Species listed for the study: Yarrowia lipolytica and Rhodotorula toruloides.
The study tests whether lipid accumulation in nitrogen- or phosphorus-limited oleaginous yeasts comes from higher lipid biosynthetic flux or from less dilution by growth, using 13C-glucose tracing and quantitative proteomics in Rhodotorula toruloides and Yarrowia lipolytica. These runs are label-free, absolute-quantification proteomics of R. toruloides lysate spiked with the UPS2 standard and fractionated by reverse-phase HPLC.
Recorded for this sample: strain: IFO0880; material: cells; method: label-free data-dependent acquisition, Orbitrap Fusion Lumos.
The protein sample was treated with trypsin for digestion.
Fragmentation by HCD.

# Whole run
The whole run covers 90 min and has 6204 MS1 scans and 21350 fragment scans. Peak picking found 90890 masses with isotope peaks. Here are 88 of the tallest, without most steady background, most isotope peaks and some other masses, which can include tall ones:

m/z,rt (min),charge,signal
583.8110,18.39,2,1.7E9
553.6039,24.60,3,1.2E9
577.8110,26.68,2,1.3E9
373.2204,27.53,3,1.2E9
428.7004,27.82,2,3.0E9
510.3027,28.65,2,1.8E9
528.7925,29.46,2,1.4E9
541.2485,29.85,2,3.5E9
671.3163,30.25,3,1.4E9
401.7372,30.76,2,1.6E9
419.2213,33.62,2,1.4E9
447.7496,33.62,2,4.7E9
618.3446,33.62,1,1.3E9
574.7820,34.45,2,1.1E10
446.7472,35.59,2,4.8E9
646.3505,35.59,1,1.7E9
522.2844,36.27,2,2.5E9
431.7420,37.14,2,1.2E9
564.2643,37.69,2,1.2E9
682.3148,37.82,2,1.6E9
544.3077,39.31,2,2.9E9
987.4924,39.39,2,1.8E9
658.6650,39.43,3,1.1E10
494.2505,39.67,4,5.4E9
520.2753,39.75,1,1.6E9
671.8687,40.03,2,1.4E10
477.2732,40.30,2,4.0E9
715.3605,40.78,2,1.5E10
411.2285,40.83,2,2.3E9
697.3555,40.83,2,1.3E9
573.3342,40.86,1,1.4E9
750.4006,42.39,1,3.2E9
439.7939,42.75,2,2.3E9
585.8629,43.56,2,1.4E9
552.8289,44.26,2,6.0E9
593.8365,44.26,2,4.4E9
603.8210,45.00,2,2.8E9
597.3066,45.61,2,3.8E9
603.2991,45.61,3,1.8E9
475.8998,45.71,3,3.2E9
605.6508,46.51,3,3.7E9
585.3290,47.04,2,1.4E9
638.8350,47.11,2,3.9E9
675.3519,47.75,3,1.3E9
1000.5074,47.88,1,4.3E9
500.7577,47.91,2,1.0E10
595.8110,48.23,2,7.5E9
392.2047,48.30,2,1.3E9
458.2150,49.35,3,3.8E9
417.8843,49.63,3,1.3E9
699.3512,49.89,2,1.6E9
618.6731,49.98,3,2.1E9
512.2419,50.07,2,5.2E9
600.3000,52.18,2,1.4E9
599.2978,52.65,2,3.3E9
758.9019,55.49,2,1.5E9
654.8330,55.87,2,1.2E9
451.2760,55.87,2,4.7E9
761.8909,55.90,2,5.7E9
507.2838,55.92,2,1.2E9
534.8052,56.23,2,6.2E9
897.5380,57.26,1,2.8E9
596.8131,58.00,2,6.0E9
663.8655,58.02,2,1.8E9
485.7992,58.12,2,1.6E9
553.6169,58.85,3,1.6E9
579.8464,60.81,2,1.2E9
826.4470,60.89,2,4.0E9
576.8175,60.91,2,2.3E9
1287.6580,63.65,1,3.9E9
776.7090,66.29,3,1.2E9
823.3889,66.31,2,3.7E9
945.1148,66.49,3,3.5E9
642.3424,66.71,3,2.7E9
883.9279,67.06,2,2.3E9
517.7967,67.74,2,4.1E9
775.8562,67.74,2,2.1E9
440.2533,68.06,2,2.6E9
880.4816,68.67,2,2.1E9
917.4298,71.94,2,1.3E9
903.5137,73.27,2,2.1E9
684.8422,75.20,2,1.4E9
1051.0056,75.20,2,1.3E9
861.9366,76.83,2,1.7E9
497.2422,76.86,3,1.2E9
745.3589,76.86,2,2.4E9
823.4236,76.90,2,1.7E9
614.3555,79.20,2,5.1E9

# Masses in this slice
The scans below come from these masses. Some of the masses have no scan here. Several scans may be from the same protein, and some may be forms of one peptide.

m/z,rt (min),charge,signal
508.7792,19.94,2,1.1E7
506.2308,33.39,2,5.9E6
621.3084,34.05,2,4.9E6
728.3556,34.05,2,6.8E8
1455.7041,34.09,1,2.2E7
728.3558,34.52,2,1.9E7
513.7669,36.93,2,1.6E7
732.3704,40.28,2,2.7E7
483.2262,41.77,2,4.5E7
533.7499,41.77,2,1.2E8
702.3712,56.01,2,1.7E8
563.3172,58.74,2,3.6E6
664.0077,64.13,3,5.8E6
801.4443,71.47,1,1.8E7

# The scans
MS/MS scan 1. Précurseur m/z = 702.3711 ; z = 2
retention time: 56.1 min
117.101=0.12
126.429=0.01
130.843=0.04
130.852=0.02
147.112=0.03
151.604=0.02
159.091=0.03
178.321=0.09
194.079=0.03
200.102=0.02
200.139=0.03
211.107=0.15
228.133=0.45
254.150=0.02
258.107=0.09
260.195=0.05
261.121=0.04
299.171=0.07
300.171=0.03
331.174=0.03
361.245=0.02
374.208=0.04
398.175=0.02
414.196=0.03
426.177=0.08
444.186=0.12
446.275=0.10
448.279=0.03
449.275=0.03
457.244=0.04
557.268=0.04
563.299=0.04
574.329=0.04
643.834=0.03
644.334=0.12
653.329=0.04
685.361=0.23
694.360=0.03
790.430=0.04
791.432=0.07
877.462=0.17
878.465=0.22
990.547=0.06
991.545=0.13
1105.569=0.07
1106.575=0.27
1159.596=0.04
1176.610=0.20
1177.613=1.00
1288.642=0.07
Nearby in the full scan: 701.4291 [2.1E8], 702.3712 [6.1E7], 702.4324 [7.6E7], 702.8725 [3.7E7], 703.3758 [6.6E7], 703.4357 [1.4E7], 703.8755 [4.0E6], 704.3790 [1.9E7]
Call: VQADLSNLN[Deamidated]STLK - strong, 95%; VQADLSN[Deamidated]LNSTLK - very weak, 5%
Too few site-determining ions to place the modification firmly.
Protein: ATP synthase subunit d, mitochondrial (AAT19DRAFT_14912, A0A2T0A9B8)
Peak annotations for the first candidate: {"228.13": "b2", "1176.61": "y11", "877.46": "y8", "211.11": "b2-17", "644.33": "y12-17^2", "299.17": "b3", "1105.57": "y10", "990.55": "y9", "260.20": "y2", "563.30": "y5", "790.43": "y7", "1159.60": "y11-17", "414.20": "b4", "200.14": "a2", "448.28": "y4", "147.11": "y1", "643.83": "y12-18^2", "361.25": "y3"}

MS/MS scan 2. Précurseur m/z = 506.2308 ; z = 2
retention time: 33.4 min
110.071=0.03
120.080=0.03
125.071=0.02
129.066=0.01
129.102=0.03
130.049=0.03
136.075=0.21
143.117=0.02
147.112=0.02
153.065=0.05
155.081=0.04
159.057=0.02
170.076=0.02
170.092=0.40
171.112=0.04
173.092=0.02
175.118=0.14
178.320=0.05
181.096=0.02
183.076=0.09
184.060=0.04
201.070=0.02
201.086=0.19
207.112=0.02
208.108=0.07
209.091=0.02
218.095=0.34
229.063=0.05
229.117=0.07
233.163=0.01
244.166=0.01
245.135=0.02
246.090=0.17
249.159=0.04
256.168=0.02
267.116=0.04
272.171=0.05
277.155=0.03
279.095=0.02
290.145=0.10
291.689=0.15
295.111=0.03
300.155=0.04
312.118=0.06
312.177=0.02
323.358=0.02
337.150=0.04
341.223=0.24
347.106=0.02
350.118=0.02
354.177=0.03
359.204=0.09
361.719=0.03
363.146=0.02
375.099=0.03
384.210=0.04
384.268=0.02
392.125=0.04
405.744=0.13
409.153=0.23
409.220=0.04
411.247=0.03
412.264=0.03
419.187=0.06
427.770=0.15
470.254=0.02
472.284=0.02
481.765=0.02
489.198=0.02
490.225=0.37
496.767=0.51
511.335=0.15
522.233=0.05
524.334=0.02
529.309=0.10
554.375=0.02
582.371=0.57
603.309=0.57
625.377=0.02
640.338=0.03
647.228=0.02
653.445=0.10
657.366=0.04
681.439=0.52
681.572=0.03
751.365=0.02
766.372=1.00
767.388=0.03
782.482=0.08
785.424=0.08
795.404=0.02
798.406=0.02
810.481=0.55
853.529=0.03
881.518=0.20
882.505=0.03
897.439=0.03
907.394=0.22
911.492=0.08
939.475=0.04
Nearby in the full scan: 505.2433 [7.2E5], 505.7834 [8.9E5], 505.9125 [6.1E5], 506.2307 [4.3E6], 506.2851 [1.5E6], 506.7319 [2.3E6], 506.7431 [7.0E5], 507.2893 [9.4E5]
Call: NMYLAEDR - strong, 90%
Protein: Chitin synthase-domain containing protein (AAT19DRAFT_9711, A0A2T0A0R3)
Peak annotations: {"766.37": "y6", "603.31": "y5", "490.23": "y4", "218.10": "a2", "409.15": "b3", "136.08": "immonium Y", "246.09": "b2", "175.12": "y1", "290.15": "y2", "419.19": "y3", "522.23": "b4", "229.06": "b2-17", "392.13": "b3-17"}

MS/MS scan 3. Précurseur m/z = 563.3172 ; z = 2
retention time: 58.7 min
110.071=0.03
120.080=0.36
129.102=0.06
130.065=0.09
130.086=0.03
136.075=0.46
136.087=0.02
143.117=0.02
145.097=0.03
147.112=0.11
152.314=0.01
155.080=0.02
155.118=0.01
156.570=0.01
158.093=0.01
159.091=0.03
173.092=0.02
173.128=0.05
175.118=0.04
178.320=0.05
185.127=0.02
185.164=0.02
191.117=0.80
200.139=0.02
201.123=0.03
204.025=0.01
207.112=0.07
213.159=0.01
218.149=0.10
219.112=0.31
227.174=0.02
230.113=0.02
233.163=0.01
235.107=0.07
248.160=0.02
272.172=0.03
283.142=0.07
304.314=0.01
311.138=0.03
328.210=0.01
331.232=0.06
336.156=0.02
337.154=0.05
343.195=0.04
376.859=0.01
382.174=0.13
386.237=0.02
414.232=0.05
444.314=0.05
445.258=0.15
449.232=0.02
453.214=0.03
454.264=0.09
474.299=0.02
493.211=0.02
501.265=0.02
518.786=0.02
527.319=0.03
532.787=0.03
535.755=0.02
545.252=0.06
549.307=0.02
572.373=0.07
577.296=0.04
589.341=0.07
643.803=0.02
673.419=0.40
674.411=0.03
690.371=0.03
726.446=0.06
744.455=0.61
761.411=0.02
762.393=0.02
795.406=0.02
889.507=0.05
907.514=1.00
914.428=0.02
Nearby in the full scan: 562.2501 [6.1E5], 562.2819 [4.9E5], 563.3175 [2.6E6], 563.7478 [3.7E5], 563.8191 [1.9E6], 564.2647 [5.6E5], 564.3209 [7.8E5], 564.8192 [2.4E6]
Call: AFYATQLIAK - very strong, 99%
Protein: Aldehyde dehydrogenase (Rt10032_c03g1479, A0A511KAU6)
Peak annotations: {"907.51": "y8", "191.12": "a2", "744.46": "y7", "136.08": "immonium Y", "673.42": "y6", "120.08": "immonium F", "219.11": "b2", "445.26": "y8-18^2", "382.17": "b3", "147.11": "y1", "218.15": "y2", "454.26": "y8^2", "207.11": "internal YA-28", "235.11": "internal YA", "283.14": "internal FY-28", "572.37": "y5", "726.45": "y7-18", "331.23": "y3", "129.10": "y1-18", "444.31": "y4", "889.51": "y8-18", "414.23": "internal ATQL", "343.20": "internal TQL", "130.09": "y1-17", "311.14": "internal FY", "453.21": "b4", "201.12": "y2-17", "145.10": "internal AT-28", "795.41": "b7", "200.14": "y2-18", "230.11": "internal TQ", "173.09": "internal AT", "518.79": "y9-18^2", "185.13": "internal IA", "227.17": "internal LI", "336.16": "internal YAT", "155.08": "internal AT-18", "328.21": "y6-18^2"}

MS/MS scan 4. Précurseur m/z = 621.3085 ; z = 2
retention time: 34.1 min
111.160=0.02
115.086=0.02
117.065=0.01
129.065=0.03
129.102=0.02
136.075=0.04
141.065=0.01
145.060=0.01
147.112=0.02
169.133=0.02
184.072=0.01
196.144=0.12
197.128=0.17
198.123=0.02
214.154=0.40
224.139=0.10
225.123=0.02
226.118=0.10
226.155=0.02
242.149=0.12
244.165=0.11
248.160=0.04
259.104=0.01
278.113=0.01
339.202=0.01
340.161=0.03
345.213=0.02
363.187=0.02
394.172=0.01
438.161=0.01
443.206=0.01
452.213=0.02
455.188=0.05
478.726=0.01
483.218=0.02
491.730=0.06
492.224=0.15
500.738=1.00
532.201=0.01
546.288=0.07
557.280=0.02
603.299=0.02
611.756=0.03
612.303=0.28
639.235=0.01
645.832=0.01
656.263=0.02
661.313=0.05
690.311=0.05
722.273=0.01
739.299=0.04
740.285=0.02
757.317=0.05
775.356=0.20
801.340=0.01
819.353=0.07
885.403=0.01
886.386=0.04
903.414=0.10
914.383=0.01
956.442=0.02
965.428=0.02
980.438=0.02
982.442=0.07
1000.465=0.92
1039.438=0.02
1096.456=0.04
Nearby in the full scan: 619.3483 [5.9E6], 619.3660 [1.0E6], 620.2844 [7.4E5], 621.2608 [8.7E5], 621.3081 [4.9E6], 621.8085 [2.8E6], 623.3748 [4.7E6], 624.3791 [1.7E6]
Call: QLPQNDSNTPK - very strong, 99%
Protein: Eukaryotic translation initiation factor 3 subunit K (FGENESH: predicted gene_16.28, A0A0K3CV10)
Peak annotations: {"500.74": "y9^2", "1000.47": "y9", "214.15": "a2", "612.30": "prec-18^2", "775.36": "y7", "492.22": "y9-17^2", "242.15": "b2", "244.17": "y2", "224.14": "b2-18", "903.41": "y8", "226.12": "internal PQ", "546.29": "y5", "491.73": "y9-18^2", "661.31": "y6", "455.19": "internal PQND", "886.39": "y8-17", "340.16": "internal PQN", "198.12": "internal PQ-28", "557.28": "y10^2", "225.12": "b2-17", "656.26": "internal PQNDSN", "147.11": "y1", "345.21": "y3", "226.16": "y2-18", "980.44": "b9-18", "452.21": "y8^2", "129.10": "y1-18", "339.20": "b3", "443.21": "y8-18^2", "885.40": "y8-18"}

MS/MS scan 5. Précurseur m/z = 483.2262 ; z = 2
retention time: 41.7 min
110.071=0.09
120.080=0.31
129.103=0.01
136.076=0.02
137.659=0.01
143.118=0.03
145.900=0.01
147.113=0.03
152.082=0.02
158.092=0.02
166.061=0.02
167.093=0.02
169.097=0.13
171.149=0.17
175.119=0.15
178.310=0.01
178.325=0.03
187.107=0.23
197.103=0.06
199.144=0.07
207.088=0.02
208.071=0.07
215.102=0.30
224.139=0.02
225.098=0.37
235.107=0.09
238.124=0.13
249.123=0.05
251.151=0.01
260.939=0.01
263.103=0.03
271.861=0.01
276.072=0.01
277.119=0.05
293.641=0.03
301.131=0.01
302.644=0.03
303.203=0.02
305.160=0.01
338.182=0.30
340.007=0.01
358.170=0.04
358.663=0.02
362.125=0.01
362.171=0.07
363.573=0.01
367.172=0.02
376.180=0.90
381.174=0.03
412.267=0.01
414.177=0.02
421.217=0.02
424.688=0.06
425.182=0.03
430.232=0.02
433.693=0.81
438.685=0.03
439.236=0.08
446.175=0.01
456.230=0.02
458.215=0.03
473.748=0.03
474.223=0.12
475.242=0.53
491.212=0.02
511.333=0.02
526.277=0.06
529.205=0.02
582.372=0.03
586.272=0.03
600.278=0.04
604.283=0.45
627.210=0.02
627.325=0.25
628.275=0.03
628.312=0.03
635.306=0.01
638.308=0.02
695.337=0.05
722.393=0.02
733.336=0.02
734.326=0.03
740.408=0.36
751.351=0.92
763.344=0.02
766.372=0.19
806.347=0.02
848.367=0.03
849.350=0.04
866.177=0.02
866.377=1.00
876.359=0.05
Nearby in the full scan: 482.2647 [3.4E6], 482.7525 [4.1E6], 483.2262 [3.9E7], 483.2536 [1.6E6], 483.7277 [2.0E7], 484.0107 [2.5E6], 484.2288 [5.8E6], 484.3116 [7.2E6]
Call: VDFEHYR - very strong, 99%
Protein: ATP synthase subunit d, mitochondrial (AAT19DRAFT_14912, A0A2T0A9B8)
Peak annotations: {"866.38": "y6", "751.35": "y5", "376.18": "y5^2", "433.69": "y6^2", "475.24": "y3", "604.28": "y4", "120.08": "immonium F", "338.18": "y2", "215.10": "b2", "187.11": "a2", "175.12": "y1", "474.22": "prec-18^2", "110.07": "immonium H", "235.11": "internal DF-28", "362.17": "b3", "424.69": "y6-18^2", "277.12": "internal FE", "249.12": "internal FE-28", "849.35": "y6-17", "600.28": "a5", "734.33": "y5-17", "293.64": "y4-18^2", "425.18": "y6-17^2", "628.28": "b5", "848.37": "y6-18", "586.27": "y4-18", "302.64": "y4^2", "458.22": "y3-17", "263.10": "internal DF", "529.21": "internal DFEH", "414.18": "internal FEH", "733.34": "y5-18", "367.17": "y5-18^2", "158.09": "y1-17", "491.21": "b4", "136.08": "immonium Y", "301.13": "internal HY"}

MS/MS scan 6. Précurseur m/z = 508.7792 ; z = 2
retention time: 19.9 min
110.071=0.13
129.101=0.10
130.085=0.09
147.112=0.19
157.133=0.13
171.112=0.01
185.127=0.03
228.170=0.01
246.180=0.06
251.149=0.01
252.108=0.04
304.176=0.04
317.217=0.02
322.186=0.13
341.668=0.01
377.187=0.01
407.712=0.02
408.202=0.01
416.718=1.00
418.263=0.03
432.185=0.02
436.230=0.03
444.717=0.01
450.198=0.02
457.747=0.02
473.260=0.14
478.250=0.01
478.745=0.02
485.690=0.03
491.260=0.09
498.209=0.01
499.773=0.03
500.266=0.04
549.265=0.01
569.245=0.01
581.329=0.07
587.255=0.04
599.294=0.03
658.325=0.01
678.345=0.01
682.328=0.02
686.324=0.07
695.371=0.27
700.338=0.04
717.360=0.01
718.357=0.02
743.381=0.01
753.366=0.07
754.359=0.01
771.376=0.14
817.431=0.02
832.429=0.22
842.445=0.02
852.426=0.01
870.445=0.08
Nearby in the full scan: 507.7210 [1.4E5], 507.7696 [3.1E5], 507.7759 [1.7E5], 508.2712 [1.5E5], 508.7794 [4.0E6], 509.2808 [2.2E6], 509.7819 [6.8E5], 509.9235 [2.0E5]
Call: ALHNYTAVK - very strong, 99%
Protein: Aldehyde dehydrogenase (Rt10032_c03g1479, A0A511KAU6)
Peak annotations: {"416.72": "y7^2", "695.37": "y6", "832.43": "y7", "147.11": "y1", "473.26": "y8^2", "771.38": "b7", "110.07": "immonium H", "157.13": "a2", "322.19": "b3", "129.10": "y1-18", "130.09": "y1-17", "870.45": "b8", "753.37": "b7-18", "581.33": "y5", "246.18": "y2", "500.27": "prec-17^2", "304.18": "b3-18", "252.11": "internal HN", "700.34": "b6", "436.23": "b4", "599.29": "b5", "185.13": "b2", "499.77": "prec-18^2", "418.26": "y4", "682.33": "b6-18", "317.22": "y3", "842.45": "a8", "407.71": "y7-18^2", "450.20": "internal NYTA", "678.35": "y6-17", "743.38": "a7", "251.15": "internal LH", "377.19": "b7-18^2", "228.17": "y2-18", "408.20": "y7-17^2", "341.67": "b6-18^2", "852.43": "b8-18", "171.11": "internal AV"}

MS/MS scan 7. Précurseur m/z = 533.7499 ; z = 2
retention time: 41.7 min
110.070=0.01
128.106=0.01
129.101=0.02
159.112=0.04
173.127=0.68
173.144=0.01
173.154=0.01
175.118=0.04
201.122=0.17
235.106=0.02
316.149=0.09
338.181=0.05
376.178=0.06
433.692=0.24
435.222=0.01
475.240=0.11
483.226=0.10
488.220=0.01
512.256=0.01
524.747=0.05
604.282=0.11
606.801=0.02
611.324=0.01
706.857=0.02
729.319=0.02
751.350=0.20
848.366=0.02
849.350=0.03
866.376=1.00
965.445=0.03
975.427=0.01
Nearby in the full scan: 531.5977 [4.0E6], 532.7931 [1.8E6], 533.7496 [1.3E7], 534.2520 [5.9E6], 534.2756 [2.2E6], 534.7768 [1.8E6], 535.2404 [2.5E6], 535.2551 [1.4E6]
Against scan 5, the neutral mass is about 101.05 Da heavier. The two peak together, so the shorter may have broken off the longer in the ion source. Shared peaks include scan 5's y1, y2, y3, y4, y5, y5^2, y6 and y6^2. Moved by the same mass: scan 5's b2 to 316.15 (b3 here), b5 to 729.32 (b6 here).
Call: TVDFEHYR - very strong, 99%
Protein: ATP synthase subunit d, mitochondrial (AAT19DRAFT_14912, A0A2T0A9B8)
Peak annotations: {"866.38": "y6", "173.13": "a2", "433.69": "y6^2", "751.35": "y5", "201.12": "b2", "604.28": "y4", "475.24": "y3", "483.23": "y7^2", "316.15": "b3", "376.18": "y5^2", "338.18": "y2", "524.75": "prec-18^2", "175.12": "y1", "849.35": "y6-17", "965.45": "y7", "848.37": "y6-18", "729.32": "b6", "110.07": "immonium H"}

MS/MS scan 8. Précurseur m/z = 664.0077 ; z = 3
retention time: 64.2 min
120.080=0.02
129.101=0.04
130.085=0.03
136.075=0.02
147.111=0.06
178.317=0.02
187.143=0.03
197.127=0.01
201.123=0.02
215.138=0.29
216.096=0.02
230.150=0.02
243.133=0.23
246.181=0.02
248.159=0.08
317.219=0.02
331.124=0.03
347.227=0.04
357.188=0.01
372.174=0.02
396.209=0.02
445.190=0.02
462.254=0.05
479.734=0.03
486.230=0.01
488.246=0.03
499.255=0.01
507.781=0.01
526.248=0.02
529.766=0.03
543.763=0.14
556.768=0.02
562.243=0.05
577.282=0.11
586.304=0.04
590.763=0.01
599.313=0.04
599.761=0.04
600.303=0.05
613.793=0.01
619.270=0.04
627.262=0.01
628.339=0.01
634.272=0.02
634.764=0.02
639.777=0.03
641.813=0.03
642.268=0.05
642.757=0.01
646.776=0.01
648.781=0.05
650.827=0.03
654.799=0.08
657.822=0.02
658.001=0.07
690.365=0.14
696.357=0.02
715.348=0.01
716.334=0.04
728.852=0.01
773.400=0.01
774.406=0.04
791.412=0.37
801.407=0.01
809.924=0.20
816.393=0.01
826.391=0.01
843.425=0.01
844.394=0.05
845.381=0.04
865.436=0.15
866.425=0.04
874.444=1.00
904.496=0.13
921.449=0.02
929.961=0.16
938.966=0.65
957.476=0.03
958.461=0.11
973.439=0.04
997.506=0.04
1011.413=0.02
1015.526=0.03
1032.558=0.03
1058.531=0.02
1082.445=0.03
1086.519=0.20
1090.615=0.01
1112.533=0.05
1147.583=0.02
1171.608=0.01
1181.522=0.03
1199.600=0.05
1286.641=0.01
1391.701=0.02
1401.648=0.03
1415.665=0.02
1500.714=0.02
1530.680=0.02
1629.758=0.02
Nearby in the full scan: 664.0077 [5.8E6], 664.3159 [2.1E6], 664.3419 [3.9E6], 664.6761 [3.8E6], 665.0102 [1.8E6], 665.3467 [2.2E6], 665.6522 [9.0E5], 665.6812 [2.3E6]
Call: IEEARPFDQLTIDDVTK - very strong, 99%
Protein: ATP synthase subunit d, mitochondrial (AAT19DRAFT_14912, A0A2T0A9B8)
Peak annotations: {"874.44": "y15^2", "938.97": "y16^2", "791.41": "y7", "215.14": "a2", "243.13": "b2", "1086.52": "b9", "809.92": "y14^2", "929.96": "y16-18^2", "865.44": "y15-18^2", "690.37": "y6", "543.76": "b9^2", "904.50": "y8", "577.28": "y5", "958.46": "b8", "248.16": "y2", "658.00": "prec-18^3", "147.11": "y1", "462.25": "y4", "1199.60": "b10", "600.30": "b10^2", "774.41": "y13^2", "599.31": "b5", "129.10": "y1-18", "347.23": "y3", "1032.56": "y9", "650.83": "b11^2", "130.09": "y1-17", "479.73": "b8^2", "1015.53": "y9-17", "372.17": "b3", "1391.70": "y12", "396.21": "y7^2", "120.08": "immonium F", "230.15": "y2-18", "445.19": "internal TIDD", "201.12": "internal VT", "1147.58": "y10", "1171.61": "a10", "486.23": "internal EEAR", "843.43": "b7", "801.41": "y14-17^2", "357.19": "internal EAR", "507.78": "y9-18^2", "773.40": "y7-18"}

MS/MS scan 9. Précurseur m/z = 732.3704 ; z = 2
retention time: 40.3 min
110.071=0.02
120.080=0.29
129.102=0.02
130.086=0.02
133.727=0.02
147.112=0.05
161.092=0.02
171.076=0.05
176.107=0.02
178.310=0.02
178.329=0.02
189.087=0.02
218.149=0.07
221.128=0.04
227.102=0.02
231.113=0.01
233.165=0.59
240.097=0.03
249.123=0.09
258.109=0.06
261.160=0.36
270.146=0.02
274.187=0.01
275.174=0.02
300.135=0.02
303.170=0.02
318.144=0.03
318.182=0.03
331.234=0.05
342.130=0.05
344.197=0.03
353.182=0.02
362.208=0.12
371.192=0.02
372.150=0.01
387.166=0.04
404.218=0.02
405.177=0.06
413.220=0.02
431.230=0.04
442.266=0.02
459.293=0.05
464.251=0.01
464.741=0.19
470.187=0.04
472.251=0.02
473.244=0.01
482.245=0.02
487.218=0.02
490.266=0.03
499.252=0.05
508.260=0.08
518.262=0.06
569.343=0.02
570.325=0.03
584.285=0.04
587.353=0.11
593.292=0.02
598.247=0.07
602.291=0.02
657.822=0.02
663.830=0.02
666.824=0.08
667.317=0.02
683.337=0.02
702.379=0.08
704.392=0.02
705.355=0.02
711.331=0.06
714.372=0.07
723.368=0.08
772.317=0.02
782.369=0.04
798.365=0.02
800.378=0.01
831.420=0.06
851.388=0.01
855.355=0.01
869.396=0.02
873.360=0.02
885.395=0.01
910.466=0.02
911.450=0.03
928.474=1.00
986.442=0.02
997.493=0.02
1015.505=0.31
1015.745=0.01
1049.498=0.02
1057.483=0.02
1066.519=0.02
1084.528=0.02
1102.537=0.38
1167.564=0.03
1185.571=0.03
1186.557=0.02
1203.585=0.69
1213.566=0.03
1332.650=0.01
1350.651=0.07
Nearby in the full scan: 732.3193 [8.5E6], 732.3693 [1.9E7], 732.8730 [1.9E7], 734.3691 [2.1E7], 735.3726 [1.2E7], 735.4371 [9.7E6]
Call: IFTSSPEDQQLAK - very strong, 99%
Protein: BY PROTMAP: gi|472582038|gb|EMS19740.1| phenazine biosynthesis PhzC/PhzF family protein [Rhodosporidium toruloides NP11] gi|647394371|emb|CDR35600.1| RHTO0S01e02982g1_1 [Rhodosporidium toruloides] (FGENESH: predicted gene_10.225, A0A0K3CLE8)
Peak annotations: {"928.47": "y8", "1203.59": "y11", "233.17": "a2", "1102.54": "y10", "261.16": "b2", "1015.51": "y9", "120.08": "immonium F", "464.74": "y8^2", "362.21": "b3", "587.35": "y5", "249.12": "internal FT", "508.26": "y9^2", "702.38": "y6", "723.37": "prec-18^2", "666.82": "y12-18^2", "218.15": "y2", "598.25": "internal PEDQQ", "1350.65": "y12", "711.33": "internal PEDQQL", "831.42": "y7", "518.26": "b5-18", "171.08": "internal TS-18", "499.25": "y9-18^2", "342.13": "internal PED", "147.11": "y1", "459.29": "y4", "331.23": "y3", "221.13": "internal FT-28", "431.23": "b4-18", "470.19": "internal PEDQ", "344.20": "b3-18", "1185.57": "y11-18", "570.33": "y5-17", "911.45": "y8-17", "129.10": "y1-18", "593.29": "y11-18^2", "997.49": "y9-18", "1084.53": "y10-18", "227.10": "internal PE", "1186.56": "y11-17", "910.47": "y8-18", "130.09": "y1-17", "667.32": "y12-17^2", "189.09": "internal TS", "161.09": "internal TS-28", "602.29": "y11^2", "442.27": "y4-17", "231.11": "internal FT-18", "1332.65": "y12-18", "372.15": "internal DQQ"}

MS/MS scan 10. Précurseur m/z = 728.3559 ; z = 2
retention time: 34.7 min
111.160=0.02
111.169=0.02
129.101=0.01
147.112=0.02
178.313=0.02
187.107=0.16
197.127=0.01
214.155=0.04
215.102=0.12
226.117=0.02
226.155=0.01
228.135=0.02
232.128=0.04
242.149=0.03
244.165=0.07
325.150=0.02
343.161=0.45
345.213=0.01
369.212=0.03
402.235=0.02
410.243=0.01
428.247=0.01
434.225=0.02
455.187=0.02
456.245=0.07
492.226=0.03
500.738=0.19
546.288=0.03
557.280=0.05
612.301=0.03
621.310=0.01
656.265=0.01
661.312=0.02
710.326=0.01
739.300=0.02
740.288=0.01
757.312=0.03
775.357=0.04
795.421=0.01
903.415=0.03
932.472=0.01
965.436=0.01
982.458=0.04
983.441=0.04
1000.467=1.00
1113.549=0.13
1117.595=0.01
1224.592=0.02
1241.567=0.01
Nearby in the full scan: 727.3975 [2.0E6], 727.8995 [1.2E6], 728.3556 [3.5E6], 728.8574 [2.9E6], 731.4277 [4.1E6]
Relative to scan 4, the neutral mass is about 214.09 Da heavier. The peaks in common include that scan's y3, y5, y6, y7, y8, y9, y9^2 and y10^2. Moved by the same mass: that scan's b2 to 456.25 (b4 here).
Call: DVQLPQNDSNTPK - very strong, 99%
Protein: Eukaryotic translation initiation factor 3 subunit K (FGENESH: predicted gene_16.28, A0A0K3CV10)
Peak annotations: {"1000.47": "y9", "343.16": "b3", "500.74": "y9^2", "187.11": "a2", "1113.55": "y10", "215.10": "b2", "456.25": "b4", "244.17": "y2", "557.28": "y10^2", "775.36": "y7", "982.46": "y9-18", "214.16": "internal QL-28", "983.44": "y9-17", "612.30": "y11-18^2", "903.42": "y8", "546.29": "y5", "492.23": "y9-17^2", "242.15": "internal QL", "226.12": "internal PQ", "661.31": "y6", "455.19": "internal PQND", "325.15": "b3-18", "147.11": "y1", "1224.59": "y11-17", "228.14": "internal VQ", "129.10": "y1-18", "656.27": "internal PQNDSN", "226.16": "y2-18", "621.31": "y11^2", "345.21": "y3", "428.25": "a4"}

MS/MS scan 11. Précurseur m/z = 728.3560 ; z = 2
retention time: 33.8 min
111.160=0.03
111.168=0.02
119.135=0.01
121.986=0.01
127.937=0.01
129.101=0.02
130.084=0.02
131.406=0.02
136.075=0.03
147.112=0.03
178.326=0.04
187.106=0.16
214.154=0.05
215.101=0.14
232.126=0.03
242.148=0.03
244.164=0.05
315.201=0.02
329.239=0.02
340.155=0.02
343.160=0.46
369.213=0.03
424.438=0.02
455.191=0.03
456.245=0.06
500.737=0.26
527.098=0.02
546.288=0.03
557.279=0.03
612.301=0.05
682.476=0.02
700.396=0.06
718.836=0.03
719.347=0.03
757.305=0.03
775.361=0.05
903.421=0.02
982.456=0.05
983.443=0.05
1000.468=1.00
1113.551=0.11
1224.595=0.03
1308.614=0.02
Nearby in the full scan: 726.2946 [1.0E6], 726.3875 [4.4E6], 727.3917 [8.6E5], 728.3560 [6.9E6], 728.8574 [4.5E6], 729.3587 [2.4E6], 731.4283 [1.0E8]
Same precursor as scan 10. Shared peaks include scan 10's y2, y5, y7, y8, y9, y9^2, y10 and y10^2.
Call: DVQLPQNDSNTPK - very strong, 99%
Protein: Eukaryotic translation initiation factor 3 subunit K (FGENESH: predicted gene_16.28, A0A0K3CV10)
Peak annotations: {"1000.47": "y9", "343.16": "b3", "500.74": "y9^2", "187.11": "a2", "215.10": "b2", "1113.55": "y10", "456.25": "b4", "214.15": "internal QL-28", "612.30": "y11-18^2", "244.16": "y2", "982.46": "y9-18", "983.44": "y9-17", "775.36": "y7", "455.19": "internal PQND", "147.11": "y1", "557.28": "y10^2", "719.35": "prec-18^2", "1224.60": "y11-17", "242.15": "internal QL", "546.29": "y5", "903.42": "y8", "130.08": "y1-17", "129.10": "y1-18"}

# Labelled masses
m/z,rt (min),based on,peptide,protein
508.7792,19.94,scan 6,ALHNYTAVK,Aldehyde dehydrogenase (A0A511KAU6)
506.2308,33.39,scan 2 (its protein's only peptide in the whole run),NMYLAEDR,Chitin synthase-domain containing protein (A0A2T0A0R3) (rests on one peptide)
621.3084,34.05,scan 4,QLPQNDSNTPK,Eukaryotic translation initiation factor 3 subunit K (A0A0K3CV10)
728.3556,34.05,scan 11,DVQLPQNDSNTPK,Eukaryotic translation initiation factor 3 subunit K (A0A0K3CV10)
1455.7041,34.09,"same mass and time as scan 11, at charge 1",DVQLPQNDSNTPK,Eukaryotic translation initiation factor 3 subunit K (A0A0K3CV10)
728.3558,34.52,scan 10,DVQLPQNDSNTPK,Eukaryotic translation initiation factor 3 subunit K (A0A0K3CV10)
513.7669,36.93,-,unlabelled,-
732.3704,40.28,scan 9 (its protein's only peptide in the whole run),IFTSSPEDQQLAK,BY PROTMAP: gi|472582038|gb|EMS19740.1| phenazine biosynthesis PhzC/PhzF family protein [Rhodosporidium toruloides NP11] gi|647394371|emb|CDR35600.1| RHTO0S01e02982g1_1 [Rhodosporidium toruloides] (A0A0K3CLE8) (rests on one peptide)
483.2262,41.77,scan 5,VDFEHYR,"ATP synthase subunit d, mitochondrial (A0A2T0A9B8)"
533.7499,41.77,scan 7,TVDFEHYR,"ATP synthase subunit d, mitochondrial (A0A2T0A9B8)"
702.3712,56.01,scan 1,VQADLSNLN[Deamidated]STLK (site uncertain),"ATP synthase subunit d, mitochondrial (A0A2T0A9B8)"
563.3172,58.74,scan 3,AFYATQLIAK,Aldehyde dehydrogenase (A0A511KAU6)
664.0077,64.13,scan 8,IEEARPFDQLTIDDVTK,"ATP synthase subunit d, mitochondrial (A0A2T0A9B8)"
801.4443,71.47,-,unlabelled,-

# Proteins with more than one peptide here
- Scans 1, 5, 7 and 8: 4 peptides of ATP synthase subunit d, mitochondrial (AAT19DRAFT_14912, A0A2T0A9B8). These scans cover residues 47-54, 156-168 and 170-186 of its 292 residues.
- Scans 3 and 6: 2 peptides of Aldehyde dehydrogenase (Rt10032_c03g1479, A0A511KAU6). These scans cover residues 204-213 and 483-491 of its 503 residues.
- Scans 4, 10 and 11: 2 peptides of Eukaryotic translation initiation factor 3 subunit K (FGENESH: predicted gene_16.28, A0A0K3CV10). These scans cover residues 236-248 of its 270 residues.